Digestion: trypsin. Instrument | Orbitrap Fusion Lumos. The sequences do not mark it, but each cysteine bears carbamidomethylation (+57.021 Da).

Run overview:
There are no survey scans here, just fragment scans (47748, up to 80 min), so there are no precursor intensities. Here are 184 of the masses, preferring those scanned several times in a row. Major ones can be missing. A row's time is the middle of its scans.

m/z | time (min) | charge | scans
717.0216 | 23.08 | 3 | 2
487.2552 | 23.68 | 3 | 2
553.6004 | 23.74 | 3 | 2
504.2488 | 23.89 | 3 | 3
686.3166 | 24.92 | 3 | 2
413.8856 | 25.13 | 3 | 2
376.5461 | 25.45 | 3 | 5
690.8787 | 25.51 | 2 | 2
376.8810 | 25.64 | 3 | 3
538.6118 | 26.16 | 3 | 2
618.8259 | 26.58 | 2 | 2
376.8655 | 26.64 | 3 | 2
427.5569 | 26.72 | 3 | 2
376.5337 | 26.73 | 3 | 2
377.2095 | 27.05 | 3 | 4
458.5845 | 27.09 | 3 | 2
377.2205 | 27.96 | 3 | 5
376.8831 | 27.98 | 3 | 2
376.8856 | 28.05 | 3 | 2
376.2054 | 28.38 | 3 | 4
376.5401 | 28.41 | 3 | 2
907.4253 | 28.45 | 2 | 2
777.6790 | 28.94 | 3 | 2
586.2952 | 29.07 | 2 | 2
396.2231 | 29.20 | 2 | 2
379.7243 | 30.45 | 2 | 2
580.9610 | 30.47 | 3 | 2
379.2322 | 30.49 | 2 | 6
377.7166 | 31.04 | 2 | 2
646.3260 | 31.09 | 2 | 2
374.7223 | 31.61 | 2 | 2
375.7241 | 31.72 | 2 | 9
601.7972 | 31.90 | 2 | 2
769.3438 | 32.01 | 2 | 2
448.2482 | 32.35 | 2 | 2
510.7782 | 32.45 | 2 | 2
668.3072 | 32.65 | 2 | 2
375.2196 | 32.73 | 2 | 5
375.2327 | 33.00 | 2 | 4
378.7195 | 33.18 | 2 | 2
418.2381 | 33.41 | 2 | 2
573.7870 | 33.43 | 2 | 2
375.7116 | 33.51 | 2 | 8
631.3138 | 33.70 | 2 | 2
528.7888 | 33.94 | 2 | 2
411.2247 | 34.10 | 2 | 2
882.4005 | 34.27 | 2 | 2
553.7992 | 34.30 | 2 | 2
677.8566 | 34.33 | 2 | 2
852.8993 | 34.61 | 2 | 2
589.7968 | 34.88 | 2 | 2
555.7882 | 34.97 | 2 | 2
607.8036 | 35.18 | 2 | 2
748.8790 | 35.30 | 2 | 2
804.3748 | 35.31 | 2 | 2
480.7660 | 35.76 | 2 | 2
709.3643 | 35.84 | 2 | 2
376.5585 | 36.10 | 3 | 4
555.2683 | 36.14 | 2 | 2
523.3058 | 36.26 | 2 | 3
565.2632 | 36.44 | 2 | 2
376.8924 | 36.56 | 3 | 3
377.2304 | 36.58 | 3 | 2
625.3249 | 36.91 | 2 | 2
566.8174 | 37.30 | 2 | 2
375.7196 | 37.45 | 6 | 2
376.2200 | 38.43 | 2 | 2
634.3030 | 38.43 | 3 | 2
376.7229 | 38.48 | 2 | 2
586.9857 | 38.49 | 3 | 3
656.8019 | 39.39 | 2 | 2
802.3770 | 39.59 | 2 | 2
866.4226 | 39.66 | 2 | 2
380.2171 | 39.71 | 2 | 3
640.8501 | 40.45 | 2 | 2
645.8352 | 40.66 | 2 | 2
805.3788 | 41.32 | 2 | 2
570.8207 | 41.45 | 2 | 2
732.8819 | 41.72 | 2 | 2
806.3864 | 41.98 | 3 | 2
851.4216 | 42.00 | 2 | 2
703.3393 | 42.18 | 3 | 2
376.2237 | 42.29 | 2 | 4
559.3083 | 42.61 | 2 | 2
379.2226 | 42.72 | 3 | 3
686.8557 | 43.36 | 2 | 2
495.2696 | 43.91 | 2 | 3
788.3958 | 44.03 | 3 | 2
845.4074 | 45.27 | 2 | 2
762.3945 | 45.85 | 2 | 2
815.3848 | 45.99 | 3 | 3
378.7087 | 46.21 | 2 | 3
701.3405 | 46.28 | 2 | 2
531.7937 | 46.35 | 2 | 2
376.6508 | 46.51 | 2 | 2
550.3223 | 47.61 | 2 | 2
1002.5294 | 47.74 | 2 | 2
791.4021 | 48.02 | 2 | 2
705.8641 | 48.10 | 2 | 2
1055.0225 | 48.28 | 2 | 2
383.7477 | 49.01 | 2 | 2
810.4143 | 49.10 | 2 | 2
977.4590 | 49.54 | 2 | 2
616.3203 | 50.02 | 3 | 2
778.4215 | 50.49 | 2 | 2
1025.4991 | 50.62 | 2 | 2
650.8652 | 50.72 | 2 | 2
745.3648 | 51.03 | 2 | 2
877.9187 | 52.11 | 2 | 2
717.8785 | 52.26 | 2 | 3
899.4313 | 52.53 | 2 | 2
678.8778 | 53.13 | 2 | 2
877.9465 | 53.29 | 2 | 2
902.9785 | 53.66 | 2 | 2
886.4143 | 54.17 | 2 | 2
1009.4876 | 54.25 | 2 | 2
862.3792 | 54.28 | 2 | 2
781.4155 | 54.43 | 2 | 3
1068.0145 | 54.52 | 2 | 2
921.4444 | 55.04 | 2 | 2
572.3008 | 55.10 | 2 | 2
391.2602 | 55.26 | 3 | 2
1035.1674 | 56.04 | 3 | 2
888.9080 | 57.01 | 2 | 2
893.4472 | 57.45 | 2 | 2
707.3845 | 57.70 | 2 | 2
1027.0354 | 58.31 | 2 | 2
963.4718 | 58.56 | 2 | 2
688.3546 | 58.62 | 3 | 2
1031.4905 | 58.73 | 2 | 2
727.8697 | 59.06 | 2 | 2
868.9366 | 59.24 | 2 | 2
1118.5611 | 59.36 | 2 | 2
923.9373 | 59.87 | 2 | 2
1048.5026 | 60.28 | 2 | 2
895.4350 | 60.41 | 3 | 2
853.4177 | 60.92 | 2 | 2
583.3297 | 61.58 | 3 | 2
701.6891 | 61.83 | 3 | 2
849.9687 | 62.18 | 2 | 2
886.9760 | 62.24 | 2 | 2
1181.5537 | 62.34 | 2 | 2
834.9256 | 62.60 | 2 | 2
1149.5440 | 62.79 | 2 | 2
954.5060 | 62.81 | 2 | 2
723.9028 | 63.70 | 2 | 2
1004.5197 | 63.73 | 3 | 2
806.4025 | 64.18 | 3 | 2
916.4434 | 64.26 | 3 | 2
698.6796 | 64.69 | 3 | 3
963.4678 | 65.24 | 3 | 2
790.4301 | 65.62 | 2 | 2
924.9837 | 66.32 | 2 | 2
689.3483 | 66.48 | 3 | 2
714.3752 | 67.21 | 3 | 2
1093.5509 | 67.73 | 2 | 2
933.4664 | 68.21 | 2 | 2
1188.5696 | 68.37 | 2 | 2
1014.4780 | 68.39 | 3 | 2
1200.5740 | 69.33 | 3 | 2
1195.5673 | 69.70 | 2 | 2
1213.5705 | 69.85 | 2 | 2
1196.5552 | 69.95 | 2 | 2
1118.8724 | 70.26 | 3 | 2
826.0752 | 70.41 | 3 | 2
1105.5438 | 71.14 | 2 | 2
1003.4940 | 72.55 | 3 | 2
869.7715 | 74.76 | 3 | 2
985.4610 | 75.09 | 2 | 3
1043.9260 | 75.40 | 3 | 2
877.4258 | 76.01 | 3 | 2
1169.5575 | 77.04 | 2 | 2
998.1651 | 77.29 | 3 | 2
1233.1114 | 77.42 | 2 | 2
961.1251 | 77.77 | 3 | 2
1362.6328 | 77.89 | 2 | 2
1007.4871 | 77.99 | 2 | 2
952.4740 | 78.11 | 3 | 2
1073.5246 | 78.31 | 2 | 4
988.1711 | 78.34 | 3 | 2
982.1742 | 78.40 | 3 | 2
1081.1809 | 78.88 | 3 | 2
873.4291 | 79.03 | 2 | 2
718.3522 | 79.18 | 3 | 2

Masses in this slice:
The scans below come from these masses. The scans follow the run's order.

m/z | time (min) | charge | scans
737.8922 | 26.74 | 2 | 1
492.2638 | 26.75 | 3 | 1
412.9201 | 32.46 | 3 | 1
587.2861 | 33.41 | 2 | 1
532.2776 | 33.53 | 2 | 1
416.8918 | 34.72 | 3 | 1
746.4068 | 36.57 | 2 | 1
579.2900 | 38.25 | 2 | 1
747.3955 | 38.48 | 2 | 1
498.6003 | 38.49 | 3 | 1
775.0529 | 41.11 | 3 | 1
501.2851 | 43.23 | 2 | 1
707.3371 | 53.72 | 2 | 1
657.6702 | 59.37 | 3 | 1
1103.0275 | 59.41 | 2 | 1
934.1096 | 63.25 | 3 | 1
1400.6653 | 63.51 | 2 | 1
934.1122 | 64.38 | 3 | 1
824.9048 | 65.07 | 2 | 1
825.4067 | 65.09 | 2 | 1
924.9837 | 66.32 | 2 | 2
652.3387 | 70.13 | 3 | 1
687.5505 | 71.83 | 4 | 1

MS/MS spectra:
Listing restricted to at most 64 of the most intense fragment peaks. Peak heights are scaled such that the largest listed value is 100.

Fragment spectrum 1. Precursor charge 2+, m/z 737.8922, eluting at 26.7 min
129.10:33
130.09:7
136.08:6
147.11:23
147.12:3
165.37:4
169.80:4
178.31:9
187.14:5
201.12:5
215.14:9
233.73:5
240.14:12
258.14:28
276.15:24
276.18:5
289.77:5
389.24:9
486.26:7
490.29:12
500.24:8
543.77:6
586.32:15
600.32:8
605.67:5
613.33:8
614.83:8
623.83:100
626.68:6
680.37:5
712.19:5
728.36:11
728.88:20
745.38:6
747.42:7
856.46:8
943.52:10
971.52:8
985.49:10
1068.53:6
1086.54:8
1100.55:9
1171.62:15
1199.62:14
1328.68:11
Putative peptide: LDLRDDKETLEK
Certainty: 0.99
Assignments: [(129.10, "y1-H2O+"), (130.09, "y1-NH3+"), (147.11, "y1+"), (187.14, "internal-TL-CO"), (201.12, "a2+"), (215.14, "internal-TL"), (258.14, "y2-H2O+"), (276.15, "y2+"), (389.24, "y3+"), (490.29, "y4+"), (500.24, "internal-DLRD"), (543.77, "b9++"), (600.32, "b10++"), (613.33, "b5+"), (614.83, "y10-H2O++"), (623.83, "y10++"), (728.36, "b6+"), (728.88, "prec-H2O++"), (747.42, "y6+"), (856.46, "b7+"), (985.49, "b8+"), (1068.53, "b9-H2O+"), (1086.54, "b9+"), (1171.62, "a10+"), (1199.62, "b10+"), (1328.68, "b11+")]

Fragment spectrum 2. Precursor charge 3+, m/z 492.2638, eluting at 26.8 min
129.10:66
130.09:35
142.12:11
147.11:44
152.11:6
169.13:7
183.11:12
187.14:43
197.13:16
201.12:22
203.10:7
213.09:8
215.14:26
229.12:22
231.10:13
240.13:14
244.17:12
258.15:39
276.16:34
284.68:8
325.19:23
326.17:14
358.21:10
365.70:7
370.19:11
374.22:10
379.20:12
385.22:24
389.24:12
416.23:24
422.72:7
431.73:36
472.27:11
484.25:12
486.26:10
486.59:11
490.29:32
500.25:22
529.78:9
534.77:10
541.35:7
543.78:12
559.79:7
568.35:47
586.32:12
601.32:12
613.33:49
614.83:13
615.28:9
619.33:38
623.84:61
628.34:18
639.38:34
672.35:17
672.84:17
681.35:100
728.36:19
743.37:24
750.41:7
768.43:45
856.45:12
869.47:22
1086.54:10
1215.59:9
Same neutral mass as scan 1, at another charge and at about the same time. Recurring here: that scan's b7+, b9+, b9++, y1+, y2+, y3+, y4+ and y10++.
Putative peptide: LDLRDDKETLEK
Certainty: 0.99
Assignments: [(129.10, "y1-H2O+"), (130.09, "y1-NH3+"), (147.11, "y1+"), (187.14, "internal-TL-CO"), (197.13, "internal-TL-H2O"), (201.12, "a2+"), (203.10, "internal-ET-CO"), (213.09, "internal-ET-H2O"), (215.14, "internal-TL"), (229.12, "b2+"), (231.10, "internal-ET"), (258.15, "y2-H2O+"), (276.16, "y2+"), (365.70, "y6-NH3++"), (374.22, "y6++"), (385.22, "internal-DLR"), (389.24, "y3+"), (416.23, "y10+++"), (422.72, "y7-H2O++"), (431.73, "y7++"), (484.25, "b8-H2O++"), (486.26, "prec-H2O+++"), (486.59, "prec-NH3+++"), (490.29, "y4+"), (500.25, "internal-DLRD"), (534.77, "b9-H2O++"), (543.78, "b9++"), (601.32, "y5-H2O+"), (613.33, "b5+"), (614.83, "y10-H2O++"), (619.33, "y5+"), (623.84, "y10++"), (672.35, "y11-H2O++"), (672.84, "y11-NH3++"), (681.35, "y11++"), (728.36, "b6+"), (856.45, "b7+"), (1086.54, "b9+")]

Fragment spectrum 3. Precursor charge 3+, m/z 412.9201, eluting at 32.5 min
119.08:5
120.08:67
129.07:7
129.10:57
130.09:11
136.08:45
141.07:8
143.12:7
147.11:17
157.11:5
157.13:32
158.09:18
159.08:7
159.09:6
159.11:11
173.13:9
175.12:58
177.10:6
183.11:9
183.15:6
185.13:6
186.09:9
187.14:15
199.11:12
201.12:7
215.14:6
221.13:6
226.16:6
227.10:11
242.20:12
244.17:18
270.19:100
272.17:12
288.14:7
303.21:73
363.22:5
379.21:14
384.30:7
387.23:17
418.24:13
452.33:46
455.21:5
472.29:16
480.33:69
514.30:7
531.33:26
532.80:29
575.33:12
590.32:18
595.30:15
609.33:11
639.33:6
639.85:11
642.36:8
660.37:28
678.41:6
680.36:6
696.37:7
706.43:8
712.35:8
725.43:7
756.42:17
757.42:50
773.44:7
Putative peptide: RIPLPELDKR
Certainty: 0.99
Assignments: [(157.11, "y1-H2O+"), (158.09, "y1-NH3+"), (175.12, "y1+"), (199.11, "internal-PE-CO"), (227.10, "internal-PE"), (242.20, "a2+"), (270.19, "b2+"), (303.21, "y2+"), (379.21, "y6++"), (418.24, "y3+"), (452.33, "a4+"), (455.21, "internal-PELD"), (480.33, "b4+"), (514.30, "y4-NH3+"), (531.33, "y4+"), (642.36, "y5-H2O+"), (660.37, "y5+"), (706.43, "b6+"), (757.42, "y6+")]

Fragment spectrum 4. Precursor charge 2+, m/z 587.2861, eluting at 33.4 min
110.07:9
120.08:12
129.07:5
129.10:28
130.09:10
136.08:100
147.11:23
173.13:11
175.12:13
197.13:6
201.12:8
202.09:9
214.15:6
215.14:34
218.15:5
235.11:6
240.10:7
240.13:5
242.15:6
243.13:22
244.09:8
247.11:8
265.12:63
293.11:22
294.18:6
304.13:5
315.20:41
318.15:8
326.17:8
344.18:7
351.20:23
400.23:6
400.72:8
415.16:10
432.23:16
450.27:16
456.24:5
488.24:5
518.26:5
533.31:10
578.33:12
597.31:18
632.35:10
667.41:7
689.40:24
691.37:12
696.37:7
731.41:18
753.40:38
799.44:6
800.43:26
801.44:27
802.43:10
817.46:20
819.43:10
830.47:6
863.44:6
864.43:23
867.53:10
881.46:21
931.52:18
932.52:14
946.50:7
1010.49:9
Putative peptide: YEQGVM[+15.9949]VGFK
Certainty: 0.99
Assignments: [(120.08, "imm F"), (129.10, "y1-H2O+"), (130.09, "y1-NH3+"), (136.08, "imm Y"), (147.11, "y1+"), (247.11, "internal-VM[+15.9949]"), (265.12, "a2+"), (293.11, "b2+"), (294.18, "y2+"), (304.13, "internal-GVM[+15.9949]"), (351.20, "y3+"), (450.27, "y4+"), (533.31, "y5-CH4SO+"), (597.31, "y5+"), (689.40, "y7-CH4SO+"), (696.37, "y6+"), (753.40, "y7+"), (817.46, "y8-CH4SO+"), (864.43, "y8-NH3+"), (881.46, "y8+"), (946.50, "y9-CH4SO+"), (1010.49, "y9+")]

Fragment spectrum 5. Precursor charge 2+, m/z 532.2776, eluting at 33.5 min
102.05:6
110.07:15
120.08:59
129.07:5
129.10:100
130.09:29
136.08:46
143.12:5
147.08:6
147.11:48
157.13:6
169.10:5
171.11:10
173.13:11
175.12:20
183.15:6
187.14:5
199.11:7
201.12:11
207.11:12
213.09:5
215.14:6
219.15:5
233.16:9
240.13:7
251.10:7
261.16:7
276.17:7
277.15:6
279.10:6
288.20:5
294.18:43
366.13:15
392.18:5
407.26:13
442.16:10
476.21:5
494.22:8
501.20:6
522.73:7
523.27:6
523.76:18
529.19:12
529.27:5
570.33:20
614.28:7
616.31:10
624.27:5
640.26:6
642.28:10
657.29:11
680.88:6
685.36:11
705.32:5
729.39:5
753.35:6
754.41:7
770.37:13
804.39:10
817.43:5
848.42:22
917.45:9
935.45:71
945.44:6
Putative peptide: KSYDYLFK
Certainty: 0.99
Assignments: [(120.08, "imm F"), (129.10, "y1-H2O+"), (130.09, "y1-NH3+"), (136.08, "imm Y"), (147.11, "y1+"), (199.11, "b2-NH3+"), (233.16, "internal-LF-CO"), (251.10, "internal-SY"), (261.16, "internal-LF"), (276.17, "y2-H2O+"), (277.15, "y2-NH3+"), (279.10, "internal-YD"), (294.18, "y2+"), (366.13, "internal-SYD"), (392.18, "internal-DYL"), (407.26, "y3+"), (442.16, "internal-YDY"), (476.21, "b4-H2O+"), (494.22, "b4+"), (523.27, "prec-H2O++"), (523.76, "prec-NH3++"), (529.19, "internal-SYDY"), (570.33, "y4+"), (640.26, "b5-NH3+"), (657.29, "b5+"), (685.36, "y5+"), (753.35, "b6-NH3+"), (770.37, "b6+"), (848.42, "y6+"), (935.45, "y7+")]

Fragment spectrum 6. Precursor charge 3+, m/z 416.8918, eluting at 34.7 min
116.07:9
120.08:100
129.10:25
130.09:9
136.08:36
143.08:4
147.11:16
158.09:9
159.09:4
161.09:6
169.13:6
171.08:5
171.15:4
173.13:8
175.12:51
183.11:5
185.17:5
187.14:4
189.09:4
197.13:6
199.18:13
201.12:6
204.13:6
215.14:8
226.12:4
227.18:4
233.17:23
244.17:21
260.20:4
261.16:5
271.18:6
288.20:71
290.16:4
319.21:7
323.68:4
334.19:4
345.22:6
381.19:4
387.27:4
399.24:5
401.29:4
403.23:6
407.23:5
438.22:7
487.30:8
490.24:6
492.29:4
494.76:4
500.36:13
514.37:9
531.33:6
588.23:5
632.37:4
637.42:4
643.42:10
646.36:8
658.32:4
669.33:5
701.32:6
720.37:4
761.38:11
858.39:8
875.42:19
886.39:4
Putative peptide: FLLNN[+0.9840]DKN[+0.9840]IR
Certainty: 0.99
Assignments: [(120.08, "imm F"), (158.09, "y1-NH3+"), (175.12, "y1+"), (199.18, "internal-LL-CO"), (227.18, "internal-LL"), (233.17, "a2+"), (261.16, "b2+"), (271.18, "y2-NH3+"), (288.20, "y2+"), (323.68, "y5++"), (381.19, "y6++"), (403.23, "y3+"), (438.22, "y7++"), (494.76, "y8++"), (531.33, "y4+"), (646.36, "y5+"), (701.32, "b6-NH3+"), (761.38, "y6+"), (858.39, "y7-NH3+"), (875.42, "y7+")]

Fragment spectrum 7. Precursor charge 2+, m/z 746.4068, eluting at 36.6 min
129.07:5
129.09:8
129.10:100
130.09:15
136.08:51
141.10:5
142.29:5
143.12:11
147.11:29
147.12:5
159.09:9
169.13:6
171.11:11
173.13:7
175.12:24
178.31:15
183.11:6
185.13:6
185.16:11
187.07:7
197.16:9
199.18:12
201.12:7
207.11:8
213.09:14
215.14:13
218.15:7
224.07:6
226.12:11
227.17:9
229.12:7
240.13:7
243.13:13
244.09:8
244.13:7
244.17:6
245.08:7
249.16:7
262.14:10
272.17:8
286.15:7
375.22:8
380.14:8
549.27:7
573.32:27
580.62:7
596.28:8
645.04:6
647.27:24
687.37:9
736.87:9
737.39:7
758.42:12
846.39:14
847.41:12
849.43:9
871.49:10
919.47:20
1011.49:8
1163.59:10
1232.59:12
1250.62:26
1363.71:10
Putative peptide: KLSEYLANPTLDK
Certainty: 0.99
Assignments: [(129.10, "y1-H2O+"), (130.09, "y1-NH3+"), (136.08, "imm Y"), (147.11, "y1+"), (244.13, "y2-H2O+"), (262.14, "y2+"), (375.22, "y3+"), (380.14, "internal-SEY"), (573.32, "y5+"), (687.37, "y6+"), (737.39, "prec-H2O++"), (758.42, "y7+"), (871.49, "y8+"), (919.47, "b8+"), (1163.59, "y10+"), (1250.62, "y11+"), (1363.71, "y12+")]

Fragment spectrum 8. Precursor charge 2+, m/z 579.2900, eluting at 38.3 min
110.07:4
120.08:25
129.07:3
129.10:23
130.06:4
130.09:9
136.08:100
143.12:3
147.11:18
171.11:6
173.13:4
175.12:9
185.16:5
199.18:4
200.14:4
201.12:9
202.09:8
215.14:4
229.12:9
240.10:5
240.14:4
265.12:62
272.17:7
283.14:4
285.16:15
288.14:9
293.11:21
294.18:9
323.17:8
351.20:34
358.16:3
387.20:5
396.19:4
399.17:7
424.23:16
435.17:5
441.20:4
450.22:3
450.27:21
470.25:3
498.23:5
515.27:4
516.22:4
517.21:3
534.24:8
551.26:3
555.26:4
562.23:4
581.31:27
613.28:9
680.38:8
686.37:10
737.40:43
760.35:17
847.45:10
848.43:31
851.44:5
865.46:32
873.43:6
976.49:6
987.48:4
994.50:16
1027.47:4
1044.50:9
Relative to scan 4, the neutral mass is about 15.99 Da lighter. Recurring here: scan 4's b2+, y1+, y2+, y3+ and y4+. Moved by the same mass: scan 4's y5+ to 581.31, y6+ to 680.38, y7+ to 737.40, y8+ to 865.46, y9+ to 994.50.
Putative peptide: YEQGVMVGFK
Certainty: 0.99
Assignments: [(120.08, "imm F"), (129.10, "y1-H2O+"), (130.09, "y1-NH3+"), (136.08, "imm Y"), (147.11, "y1+"), (265.12, "a2+"), (285.16, "internal-QGV"), (288.14, "internal-GVM"), (293.11, "b2+"), (294.18, "y2+"), (351.20, "y3+"), (387.20, "internal-GVMV"), (450.27, "y4+"), (581.31, "y5+"), (680.38, "y6+"), (737.40, "y7+"), (848.43, "y8-NH3+"), (865.46, "y8+"), (976.49, "y9-H2O+"), (994.50, "y9+")]

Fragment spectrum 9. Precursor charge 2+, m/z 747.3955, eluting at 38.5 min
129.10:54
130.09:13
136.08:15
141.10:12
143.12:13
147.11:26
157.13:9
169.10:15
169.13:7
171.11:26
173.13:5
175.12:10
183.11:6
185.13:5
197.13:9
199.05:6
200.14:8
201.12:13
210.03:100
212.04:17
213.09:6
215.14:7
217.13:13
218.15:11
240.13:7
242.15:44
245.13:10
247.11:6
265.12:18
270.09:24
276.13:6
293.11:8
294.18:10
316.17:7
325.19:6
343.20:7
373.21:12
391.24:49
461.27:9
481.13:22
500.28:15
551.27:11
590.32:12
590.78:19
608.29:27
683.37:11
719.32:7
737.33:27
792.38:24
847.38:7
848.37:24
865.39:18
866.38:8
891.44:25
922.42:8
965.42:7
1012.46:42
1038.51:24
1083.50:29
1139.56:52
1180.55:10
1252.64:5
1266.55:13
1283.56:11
Putative peptide: GLAITFVSDEKDAK
Certainty: 0.99
Assignments: [(129.10, "y1-H2O+"), (130.09, "y1-NH3+"), (143.12, "a2+"), (147.11, "y1+"), (171.11, "b2+"), (200.14, "y2-H2O+"), (201.12, "y2-NH3+"), (218.15, "y2+"), (242.15, "b3+"), (461.27, "y4+"), (590.32, "y5+"), (792.38, "y7+"), (891.44, "y8+"), (1038.51, "y9+"), (1139.56, "y10+"), (1252.64, "y11+")]

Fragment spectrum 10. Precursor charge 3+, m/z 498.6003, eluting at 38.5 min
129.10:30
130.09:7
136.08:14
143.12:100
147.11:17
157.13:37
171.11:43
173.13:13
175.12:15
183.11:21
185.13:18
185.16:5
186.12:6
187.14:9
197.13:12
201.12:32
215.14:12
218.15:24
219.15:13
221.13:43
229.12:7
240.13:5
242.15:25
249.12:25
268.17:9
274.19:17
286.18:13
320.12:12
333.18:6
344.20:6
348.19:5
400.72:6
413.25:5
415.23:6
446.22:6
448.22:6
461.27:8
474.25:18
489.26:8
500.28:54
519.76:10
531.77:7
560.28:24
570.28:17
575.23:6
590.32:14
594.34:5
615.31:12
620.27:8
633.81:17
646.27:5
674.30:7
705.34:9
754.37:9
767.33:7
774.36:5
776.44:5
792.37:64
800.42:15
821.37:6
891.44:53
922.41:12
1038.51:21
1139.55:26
The same neutral mass as scan 9, in a different charge state and at about the same time. Shared peaks include that scan's y1+, y2+, y4+, y5+, y7+, y8+, y9+ and y10+.
Putative peptide: GLAITFVSDEKDAK
Certainty: 0.99
Assignments: [(129.10, "y1-H2O+"), (130.09, "y1-NH3+"), (143.12, "a2+"), (147.11, "y1+"), (157.13, "internal-LA-CO"), (171.11, "b2+"), (185.13, "internal-LA"), (187.14, "internal-IT-CO"), (197.13, "internal-IT-H2O"), (201.12, "y2-NH3+"), (215.14, "internal-IT"), (218.15, "y2+"), (221.13, "internal-TF-CO"), (242.15, "b3+"), (249.12, "internal-TF"), (268.17, "internal-AIT-H2O"), (286.18, "internal-AIT"), (333.18, "y3+"), (348.19, "internal-TFV"), (446.22, "y8++"), (461.27, "y4+"), (519.76, "y9++"), (570.28, "y10++"), (590.32, "y5+"), (705.34, "y6+"), (774.36, "y7-H2O+"), (792.37, "y7+"), (891.44, "y8+"), (1038.51, "y9+"), (1139.55, "y10+")]

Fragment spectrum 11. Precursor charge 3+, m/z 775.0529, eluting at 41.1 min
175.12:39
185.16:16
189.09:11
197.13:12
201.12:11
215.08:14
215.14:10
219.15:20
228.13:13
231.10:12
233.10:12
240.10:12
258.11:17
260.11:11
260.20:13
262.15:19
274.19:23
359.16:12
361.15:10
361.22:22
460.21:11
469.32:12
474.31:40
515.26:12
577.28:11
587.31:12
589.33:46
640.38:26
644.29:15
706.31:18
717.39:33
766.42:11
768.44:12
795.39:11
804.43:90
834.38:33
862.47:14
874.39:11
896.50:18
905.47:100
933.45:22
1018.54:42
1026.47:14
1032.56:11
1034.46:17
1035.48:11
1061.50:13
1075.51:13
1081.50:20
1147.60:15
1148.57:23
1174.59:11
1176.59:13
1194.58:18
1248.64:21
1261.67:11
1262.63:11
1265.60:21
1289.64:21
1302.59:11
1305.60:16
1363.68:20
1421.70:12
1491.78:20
Putative peptide: GAMTTEQIKN[+0.9840]TELTSQDIVSR
Certainty: 0.98
Assignments: [(175.12, "y1+"), (189.09, "internal-TS"), (197.13, "internal-LT-H2O"), (215.08, "internal-MT-H2O"), (215.14, "internal-LT"), (231.10, "internal-TE"), (233.10, "internal-MT"), (240.10, "internal-EQ-H2O"), (258.11, "internal-EQ"), (260.11, "b3+"), (262.15, "y2+"), (359.16, "internal-TEQ"), (361.15, "b4+"), (361.22, "y3+"), (460.21, "internal-TTEQ"), (474.31, "y4+"), (589.33, "y5+"), (644.29, "b12-H2O++"), (717.39, "y6+"), (804.43, "y7+"), (905.47, "y8+"), (1018.54, "y9+"), (1075.51, "b10+"), (1147.60, "y10+"), (1248.64, "y11+"), (1305.60, "b12+"), (1363.68, "y12+"), (1491.78, "y13+")]

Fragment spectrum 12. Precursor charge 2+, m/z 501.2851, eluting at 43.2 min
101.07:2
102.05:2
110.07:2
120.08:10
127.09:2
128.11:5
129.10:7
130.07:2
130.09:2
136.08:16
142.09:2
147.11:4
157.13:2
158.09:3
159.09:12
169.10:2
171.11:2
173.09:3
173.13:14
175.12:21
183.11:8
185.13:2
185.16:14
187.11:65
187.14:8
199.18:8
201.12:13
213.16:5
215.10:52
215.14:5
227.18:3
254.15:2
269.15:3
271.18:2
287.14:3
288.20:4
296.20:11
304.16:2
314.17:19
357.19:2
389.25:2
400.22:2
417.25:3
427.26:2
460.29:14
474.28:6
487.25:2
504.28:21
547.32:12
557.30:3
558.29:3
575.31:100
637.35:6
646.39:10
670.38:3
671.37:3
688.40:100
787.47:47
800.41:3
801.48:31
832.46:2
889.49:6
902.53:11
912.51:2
Putative peptide: DVVLASLER
Certainty: 0.99
Assignments: [(102.05, "imm E"), (157.13, "internal-LA-CO"), (158.09, "y1-NH3+"), (173.13, "internal-SL-CO"), (175.12, "y1+"), (183.11, "internal-SL-H2O"), (185.13, "internal-LA"), (185.16, "internal-VL-CO"), (187.11, "a2+"), (201.12, "internal-SL"), (213.16, "internal-VL"), (215.10, "b2+"), (287.14, "y2-NH3+"), (304.16, "y2+"), (314.17, "b3+"), (400.22, "y3-NH3+"), (417.25, "y3+"), (427.26, "b4+"), (487.25, "y4-NH3+"), (504.28, "y4+"), (557.30, "y5-H2O+"), (558.29, "y5-NH3+"), (575.31, "y5+"), (670.38, "y6-H2O+"), (671.37, "y6-NH3+"), (688.40, "y6+"), (787.47, "y7+")]

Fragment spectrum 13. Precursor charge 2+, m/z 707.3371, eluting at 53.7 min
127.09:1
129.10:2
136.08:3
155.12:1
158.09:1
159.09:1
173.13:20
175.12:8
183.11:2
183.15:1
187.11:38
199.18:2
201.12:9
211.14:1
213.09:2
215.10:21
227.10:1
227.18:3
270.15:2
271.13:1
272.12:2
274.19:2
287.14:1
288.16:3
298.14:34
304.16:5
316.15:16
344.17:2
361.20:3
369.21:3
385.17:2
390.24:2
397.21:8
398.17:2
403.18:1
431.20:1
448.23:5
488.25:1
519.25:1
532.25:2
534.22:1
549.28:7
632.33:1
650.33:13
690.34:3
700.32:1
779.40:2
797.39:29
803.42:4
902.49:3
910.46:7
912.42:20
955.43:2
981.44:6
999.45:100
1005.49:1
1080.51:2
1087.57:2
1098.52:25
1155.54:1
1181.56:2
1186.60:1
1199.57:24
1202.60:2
Putative peptide: N[+0.9840]VTVSN[+0.9840]FTTSWR
Certainty: 0.98
Assignments: [(158.09, "y1-NH3+"), (159.09, "imm W"), (173.13, "internal-VT-CO"), (175.12, "y1+"), (183.11, "internal-VT-H2O"), (187.11, "a2+"), (201.12, "internal-VT"), (215.10, "b2+"), (288.16, "a3+"), (298.14, "b3-H2O+"), (316.15, "b3+"), (344.17, "y2-NH3+"), (361.20, "y2+"), (397.21, "b4-H2O+"), (403.18, "internal-TVSN[+0.9840]"), (431.20, "y3-NH3+"), (448.23, "y3+"), (532.25, "y4-NH3+"), (549.28, "y4+"), (650.33, "y5+"), (797.39, "y6+"), (912.42, "y7+"), (981.44, "y8-H2O+"), (999.45, "y8+"), (1080.51, "y9-H2O+"), (1098.52, "y9+"), (1181.56, "y10-H2O+"), (1199.57, "y10+")]

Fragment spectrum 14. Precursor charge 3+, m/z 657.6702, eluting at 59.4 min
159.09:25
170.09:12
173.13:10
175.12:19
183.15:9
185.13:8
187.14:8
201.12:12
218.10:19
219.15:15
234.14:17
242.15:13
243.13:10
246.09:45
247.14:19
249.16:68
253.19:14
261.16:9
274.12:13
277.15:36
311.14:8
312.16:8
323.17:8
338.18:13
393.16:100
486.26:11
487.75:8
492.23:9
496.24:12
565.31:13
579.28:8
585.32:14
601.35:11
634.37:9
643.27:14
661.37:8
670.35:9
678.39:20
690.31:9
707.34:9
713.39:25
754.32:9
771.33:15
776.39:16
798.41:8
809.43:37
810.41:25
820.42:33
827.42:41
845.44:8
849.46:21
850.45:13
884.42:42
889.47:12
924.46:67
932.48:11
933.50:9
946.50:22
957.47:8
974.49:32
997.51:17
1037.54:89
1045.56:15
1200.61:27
Putative peptide: KLEDVQNFILQM[+15.9949]FDSK
Certainty: 0.99
Assignments: [(234.14, "y2+"), (486.26, "b4+"), (487.75, "b8++"), (496.24, "y4+"), (579.28, "y5-CH4SO+"), (585.32, "b5+"), (643.27, "y5+"), (707.34, "y6-CH4SO+"), (713.39, "b6+"), (771.33, "y6+"), (820.42, "y7-CH4SO+"), (827.42, "b7+"), (884.42, "y7+"), (933.50, "y8-CH4SO+"), (946.50, "a8+"), (957.47, "b8-NH3+"), (974.49, "b8+"), (997.51, "y8+")]

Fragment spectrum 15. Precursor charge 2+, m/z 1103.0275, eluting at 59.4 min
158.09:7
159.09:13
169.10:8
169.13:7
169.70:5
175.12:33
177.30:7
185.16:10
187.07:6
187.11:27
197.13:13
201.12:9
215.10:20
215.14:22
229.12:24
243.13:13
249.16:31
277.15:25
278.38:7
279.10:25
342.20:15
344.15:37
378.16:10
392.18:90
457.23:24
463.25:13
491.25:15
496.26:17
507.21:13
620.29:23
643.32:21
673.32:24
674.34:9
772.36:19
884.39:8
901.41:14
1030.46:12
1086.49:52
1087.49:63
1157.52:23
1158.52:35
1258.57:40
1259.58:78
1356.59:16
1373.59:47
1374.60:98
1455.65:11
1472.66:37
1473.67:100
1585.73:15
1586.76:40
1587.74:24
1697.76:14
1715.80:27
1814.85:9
Putative peptide: LYDVEIVDTAGQEEFSSFR
Certainty: 0.99
Assignments: [(158.09, "y1-NH3+"), (175.12, "y1+"), (249.16, "a2+"), (277.15, "b2+"), (342.20, "internal-VEI"), (344.15, "internal-DVE"), (378.16, "internal-YDV"), (392.18, "b3+"), (457.23, "internal-DVEI"), (463.25, "a4+"), (491.25, "b4+"), (496.26, "y4+"), (507.21, "internal-YDVE"), (620.29, "b5+"), (643.32, "y5+"), (772.36, "y6+"), (884.39, "y7-NH3+"), (901.41, "y7+"), (1086.49, "y9+"), (1087.49, "y9+ iso1"), (1157.52, "y10+"), (1258.57, "y11+"), (1373.59, "y12+"), (1455.65, "y13-NH3+"), (1472.66, "y13+"), (1585.73, "y14+"), (1697.76, "y15-NH3+")]

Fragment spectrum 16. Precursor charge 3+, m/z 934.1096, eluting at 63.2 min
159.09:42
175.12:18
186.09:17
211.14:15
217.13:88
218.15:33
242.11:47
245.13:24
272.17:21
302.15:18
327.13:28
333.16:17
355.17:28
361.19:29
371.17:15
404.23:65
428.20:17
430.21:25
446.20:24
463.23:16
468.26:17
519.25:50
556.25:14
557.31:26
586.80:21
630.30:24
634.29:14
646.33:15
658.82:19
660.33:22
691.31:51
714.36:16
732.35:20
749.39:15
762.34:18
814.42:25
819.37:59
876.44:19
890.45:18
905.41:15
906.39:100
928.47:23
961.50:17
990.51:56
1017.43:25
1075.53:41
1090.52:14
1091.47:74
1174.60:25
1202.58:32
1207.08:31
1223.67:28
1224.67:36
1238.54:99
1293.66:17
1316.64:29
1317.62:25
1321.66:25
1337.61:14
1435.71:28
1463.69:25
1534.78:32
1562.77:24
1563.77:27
Putative peptide: SGPFGQLFRPDNFVFGQSGAGN[+0.9840]N[+0.9840]WAK
Certainty: 0.50
Lower-ranked matches: SGPFGQIFRPDNFVFGQSGAGN[+0.9840]N[+0.9840]WAK (confidence 0.50)
The I/L forms fit the peaks equally well.
Assignments (first sequence): [(159.09, "imm W"), (186.09, "internal-GQ"), (217.13, "internal-PF-CO"), (218.15, "y2+"), (242.11, "b3+"), (245.13, "internal-PF"), (302.15, "internal-GPF"), (327.13, "internal-PDN"), (333.16, "internal-FGQ"), (361.19, "internal-NFV"), (371.17, "b4-H2O+"), (404.23, "y3+"), (428.20, "b5-H2O+"), (430.21, "internal-PFGQ"), (446.20, "b5+"), (519.25, "y4+"), (556.25, "b6-H2O+"), (634.29, "y5+"), (658.82, "b12++"), (691.31, "y6+"), (732.35, "b13++"), (762.34, "y7+"), (819.37, "y8+"), (906.39, "y9+"), (990.51, "b9+"), (1017.43, "y10-NH3+"), (1091.47, "y11+"), (1174.60, "a11+"), (1202.58, "b11+"), (1238.54, "y12+"), (1316.64, "b12+"), (1337.61, "y13+"), (1435.71, "a13+"), (1463.69, "b13+"), (1534.78, "a14+"), (1562.77, "b14+"), (1563.77, "b14+ iso1")]

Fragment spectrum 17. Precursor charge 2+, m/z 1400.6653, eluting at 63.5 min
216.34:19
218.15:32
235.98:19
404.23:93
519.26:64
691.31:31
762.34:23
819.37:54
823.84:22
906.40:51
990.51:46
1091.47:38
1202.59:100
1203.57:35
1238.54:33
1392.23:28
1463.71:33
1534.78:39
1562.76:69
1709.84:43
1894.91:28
Putative peptide: SGPFGQLFRPDNFVFGQSGAGN[+0.9840]N[+0.9840]WAK
Certainty: 0.45
Lower-ranked matches: SGPFGQIFRPDNFVFGQSGAGN[+0.9840]N[+0.9840]WAK (confidence 0.45)
The I/L forms fit the peaks equally well.
Assignments (first sequence): [(218.15, "y2+"), (404.23, "y3+"), (519.26, "y4+"), (691.31, "y6+"), (762.34, "y7+"), (819.37, "y8+"), (906.40, "y9+"), (990.51, "b9+"), (1091.47, "y11+"), (1202.59, "b11+"), (1238.54, "y12+"), (1463.71, "b13+"), (1534.78, "a14+"), (1562.76, "b14+"), (1709.84, "b15+"), (1894.91, "b17+")]

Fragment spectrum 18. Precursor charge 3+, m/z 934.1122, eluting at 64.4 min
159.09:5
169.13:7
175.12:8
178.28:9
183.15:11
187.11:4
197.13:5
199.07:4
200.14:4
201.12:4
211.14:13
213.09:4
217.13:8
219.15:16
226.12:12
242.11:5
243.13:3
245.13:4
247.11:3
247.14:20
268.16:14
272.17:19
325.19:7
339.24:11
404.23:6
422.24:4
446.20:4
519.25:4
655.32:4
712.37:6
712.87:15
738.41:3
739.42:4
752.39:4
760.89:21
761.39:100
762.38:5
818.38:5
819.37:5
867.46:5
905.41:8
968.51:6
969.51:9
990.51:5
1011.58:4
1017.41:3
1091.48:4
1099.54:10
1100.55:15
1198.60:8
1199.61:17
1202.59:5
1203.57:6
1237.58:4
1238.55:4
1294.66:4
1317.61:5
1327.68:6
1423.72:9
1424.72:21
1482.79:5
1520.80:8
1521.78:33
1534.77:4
Putative peptide: SGPFGQLFRPDN[+0.9840]FVFGQSGAGNN[+0.9840]WAK
Certainty: 0.55
Lower-ranked matches: SGPFGQLFRPDNFVFGQ[+0.9840]SGAGNN[+0.9840]WAK (confidence 0.15); SGPFGQLFRPDNFVFGQSGAGN[+0.9840]N[+0.9840]WAK (confidence 0.10); SGPFGQLFRPDN[+0.9840]FVFGQSGAGN[+0.9840]NWAK (confidence 0.05)
Positional isomers that this scan does not fully resolve.
Assignments (first sequence): [(159.09, "imm W"), (200.14, "y2-H2O+"), (201.12, "y2-NH3+"), (242.11, "b3+"), (404.23, "y3+"), (446.20, "b5+"), (519.25, "y4+"), (818.38, "y8+"), (905.41, "y9+"), (990.51, "b9+"), (1202.59, "b11+"), (1237.58, "y12+"), (1317.61, "b12+")]

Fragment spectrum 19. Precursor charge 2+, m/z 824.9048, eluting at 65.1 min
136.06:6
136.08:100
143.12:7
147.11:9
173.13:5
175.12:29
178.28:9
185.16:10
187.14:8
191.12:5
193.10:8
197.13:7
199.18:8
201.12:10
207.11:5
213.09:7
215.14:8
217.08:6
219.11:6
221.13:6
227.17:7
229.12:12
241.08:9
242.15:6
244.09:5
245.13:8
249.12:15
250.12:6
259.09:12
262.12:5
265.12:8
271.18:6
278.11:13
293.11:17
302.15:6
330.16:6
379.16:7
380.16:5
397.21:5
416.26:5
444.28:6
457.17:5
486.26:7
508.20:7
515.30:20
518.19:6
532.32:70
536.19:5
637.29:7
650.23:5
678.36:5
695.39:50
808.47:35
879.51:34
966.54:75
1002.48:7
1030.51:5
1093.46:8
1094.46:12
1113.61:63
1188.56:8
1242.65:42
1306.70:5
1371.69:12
Putative peptide: GGYEEFSALYPFLR
Certainty: 0.99
Assignments: [(136.08, "imm Y"), (175.12, "y1+"), (241.08, "internal-EE-H2O"), (245.13, "internal-PF"), (250.12, "a3+"), (259.09, "internal-EE"), (265.12, "internal-YE-CO"), (271.18, "y2-NH3+"), (278.11, "b3+"), (293.11, "internal-YE"), (508.20, "a5+"), (515.30, "y4-NH3+"), (532.32, "y4+"), (536.19, "b5+"), (678.36, "y5-NH3+"), (695.39, "y5+"), (808.47, "y6+"), (879.51, "y7+"), (966.54, "y8+"), (1113.61, "y9+"), (1242.65, "y10+"), (1371.69, "y11+")]

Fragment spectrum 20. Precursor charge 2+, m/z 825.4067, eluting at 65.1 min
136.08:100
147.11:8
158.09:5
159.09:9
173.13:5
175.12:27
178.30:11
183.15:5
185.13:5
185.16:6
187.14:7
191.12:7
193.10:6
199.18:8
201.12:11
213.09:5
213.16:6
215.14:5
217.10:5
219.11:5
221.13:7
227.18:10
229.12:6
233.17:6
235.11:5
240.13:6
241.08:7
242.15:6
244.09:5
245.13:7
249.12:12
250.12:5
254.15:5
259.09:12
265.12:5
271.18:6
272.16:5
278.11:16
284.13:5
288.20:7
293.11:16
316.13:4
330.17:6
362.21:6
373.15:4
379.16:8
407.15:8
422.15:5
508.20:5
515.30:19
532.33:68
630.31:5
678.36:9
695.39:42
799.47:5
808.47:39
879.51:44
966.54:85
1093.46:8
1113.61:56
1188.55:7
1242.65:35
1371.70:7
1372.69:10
Putative peptide: GGYEEFSALYPFLR isolated at M+1
Certainty: 0.99
Assignments: [(136.08, "imm Y"), (158.09, "y1-NH3+"), (175.12, "y1+"), (185.13, "internal-AL"), (217.10, "internal-FS-H2O"), (235.11, "internal-FS"), (241.08, "internal-EE-H2O"), (245.13, "internal-PF"), (250.12, "a3+"), (254.15, "internal-SAL-H2O"), (259.09, "internal-EE"), (265.12, "internal-YE-CO"), (271.18, "y2-NH3+"), (272.16, "internal-SAL"), (278.11, "b3+"), (288.20, "y2+"), (293.11, "internal-YE"), (379.16, "a4+"), (407.15, "b4+"), (515.30, "y4-NH3+"), (532.33, "y4+"), (678.36, "y5-NH3+"), (695.39, "y5+"), (808.47, "y6+"), (879.51, "y7+"), (966.54, "y8+"), (1113.61, "y9+"), (1242.65, "y10+"), (1371.70, "y11+")]

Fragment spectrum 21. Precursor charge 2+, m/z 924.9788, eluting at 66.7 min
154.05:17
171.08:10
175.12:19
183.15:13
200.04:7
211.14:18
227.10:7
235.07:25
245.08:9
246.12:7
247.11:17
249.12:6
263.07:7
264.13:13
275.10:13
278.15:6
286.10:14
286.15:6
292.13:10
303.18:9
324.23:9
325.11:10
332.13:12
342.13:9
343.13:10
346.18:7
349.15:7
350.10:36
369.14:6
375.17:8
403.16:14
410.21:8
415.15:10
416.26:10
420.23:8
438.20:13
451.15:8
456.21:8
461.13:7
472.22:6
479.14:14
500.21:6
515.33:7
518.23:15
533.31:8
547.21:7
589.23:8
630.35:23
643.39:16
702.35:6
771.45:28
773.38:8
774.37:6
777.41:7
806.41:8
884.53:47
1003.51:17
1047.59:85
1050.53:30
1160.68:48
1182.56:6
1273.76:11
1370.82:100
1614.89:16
Putative peptide: SM[+15.9949]DEPLLYLQQVLQR
Certainty: 0.99
Assignments: [(171.08, "b2-CH4SO+"), (175.12, "y1+"), (183.15, "internal-PL-CO"), (211.14, "internal-PL"), (227.10, "internal-EP"), (235.07, "b2+"), (245.08, "internal-DE"), (263.07, "internal-M[+15.9949]D"), (286.10, "b3-CH4SO+"), (286.15, "y2-NH3+"), (303.18, "y2+"), (324.23, "internal-PLL"), (342.13, "internal-DEP"), (350.10, "b3+"), (415.15, "b4-CH4SO+"), (416.26, "y3+"), (451.15, "a4+"), (461.13, "b4-H2O+"), (479.14, "b4+"), (515.33, "y4+"), (643.39, "y5+"), (771.45, "y6+"), (884.53, "y7+"), (1047.59, "y8+"), (1160.68, "y9+"), (1273.76, "y10+"), (1370.82, "y11+"), (1614.89, "y13+")]

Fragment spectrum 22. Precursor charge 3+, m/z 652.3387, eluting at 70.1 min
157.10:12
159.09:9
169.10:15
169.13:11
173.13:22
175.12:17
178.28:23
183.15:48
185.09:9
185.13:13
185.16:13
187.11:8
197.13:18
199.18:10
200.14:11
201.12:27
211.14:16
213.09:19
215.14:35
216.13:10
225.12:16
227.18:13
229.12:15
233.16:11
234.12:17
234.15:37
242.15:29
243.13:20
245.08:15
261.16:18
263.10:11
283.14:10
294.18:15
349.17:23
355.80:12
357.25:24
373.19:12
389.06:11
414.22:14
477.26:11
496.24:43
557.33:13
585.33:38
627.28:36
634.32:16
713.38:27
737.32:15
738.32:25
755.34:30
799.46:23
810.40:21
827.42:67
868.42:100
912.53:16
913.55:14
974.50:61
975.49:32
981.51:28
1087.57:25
Against scan 14, the neutral mass is about 15.99 Da lighter. Shared peaks include scan 14's b5+, b6+, b7+, b8+, y2+ and y4+. Moved by the same mass: scan 14's y5+ to 627.28, y6+ to 755.34, y7+ to 868.42, y8+ to 981.51.
Putative peptide: KLEDVQNFILQMFDSK
Certainty: 0.99
Assignments: [(199.18, "internal-IL-CO"), (215.14, "internal-LE-CO"), (216.13, "y2-H2O+"), (225.12, "internal-LE-H2O"), (227.18, "internal-IL"), (233.16, "internal-FI-CO"), (234.15, "y2+"), (242.15, "internal-LQ"), (243.13, "internal-LE"), (245.08, "internal-ED"), (261.16, "internal-FI"), (349.17, "y3+"), (414.22, "b7++"), (496.24, "y4+"), (585.33, "b5+"), (627.28, "y5+"), (713.38, "b6+"), (737.32, "y6-H2O+"), (738.32, "y6-NH3+"), (755.34, "y6+"), (810.40, "b7-NH3+"), (827.42, "b7+"), (868.42, "y7+"), (974.50, "b8+"), (981.51, "y8+"), (1087.57, "b9+")]

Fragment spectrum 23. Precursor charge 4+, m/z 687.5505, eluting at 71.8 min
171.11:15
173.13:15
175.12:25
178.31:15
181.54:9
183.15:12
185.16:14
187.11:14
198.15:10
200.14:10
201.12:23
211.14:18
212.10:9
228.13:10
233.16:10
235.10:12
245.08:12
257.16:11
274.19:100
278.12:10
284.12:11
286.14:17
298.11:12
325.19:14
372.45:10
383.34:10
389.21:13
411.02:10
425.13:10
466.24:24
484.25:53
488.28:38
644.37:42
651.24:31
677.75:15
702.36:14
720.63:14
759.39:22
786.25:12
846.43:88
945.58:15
Putative peptide: no peptide assigned

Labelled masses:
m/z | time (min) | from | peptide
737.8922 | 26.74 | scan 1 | LDLRDDKETLEK
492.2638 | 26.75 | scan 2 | LDLRDDKETLEK
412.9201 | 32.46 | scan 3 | RIPLPELDKR
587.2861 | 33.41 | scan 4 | YEQGVM[+15.9949]VGFK
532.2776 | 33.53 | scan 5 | KSYDYLFK
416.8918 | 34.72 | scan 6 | FLLNN[+0.9840]DKN[+0.9840]IR
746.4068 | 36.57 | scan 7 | KLSEYLANPTLDK
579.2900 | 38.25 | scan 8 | YEQGVMVGFK
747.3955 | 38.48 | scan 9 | GLAITFVSDEKDAK
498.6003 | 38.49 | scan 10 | GLAITFVSDEKDAK
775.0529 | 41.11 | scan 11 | GAMTTEQIKN[+0.9840]TELTSQDIVSR
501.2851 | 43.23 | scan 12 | DVVLASLER
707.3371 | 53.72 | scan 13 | N[+0.9840]VTVSN[+0.9840]FTTSWR
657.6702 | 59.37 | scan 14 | KLEDVQNFILQM[+15.9949]FDSK
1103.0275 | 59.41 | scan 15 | LYDVEIVDTAGQEEFSSFR
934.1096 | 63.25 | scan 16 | SGPFGQLFRPDNFVFGQSGAGN[+0.9840]N[+0.9840]WAK (I or L uncertain)
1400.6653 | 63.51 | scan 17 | SGPFGQLFRPDNFVFGQSGAGN[+0.9840]N[+0.9840]WAK (I or L uncertain)
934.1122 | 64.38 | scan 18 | SGPFGQLFRPDN[+0.9840]FVFGQSGAGNN[+0.9840]WAK (site uncertain)
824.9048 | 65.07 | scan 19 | GGYEEFSALYPFLR
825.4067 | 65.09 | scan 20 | GGYEEFSALYPFLR isolated at M+1
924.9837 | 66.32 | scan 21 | SM[+15.9949]DEPLLYLQQVLQR
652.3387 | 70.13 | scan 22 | KLEDVQNFILQMFDSK
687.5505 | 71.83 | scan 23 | unlabelled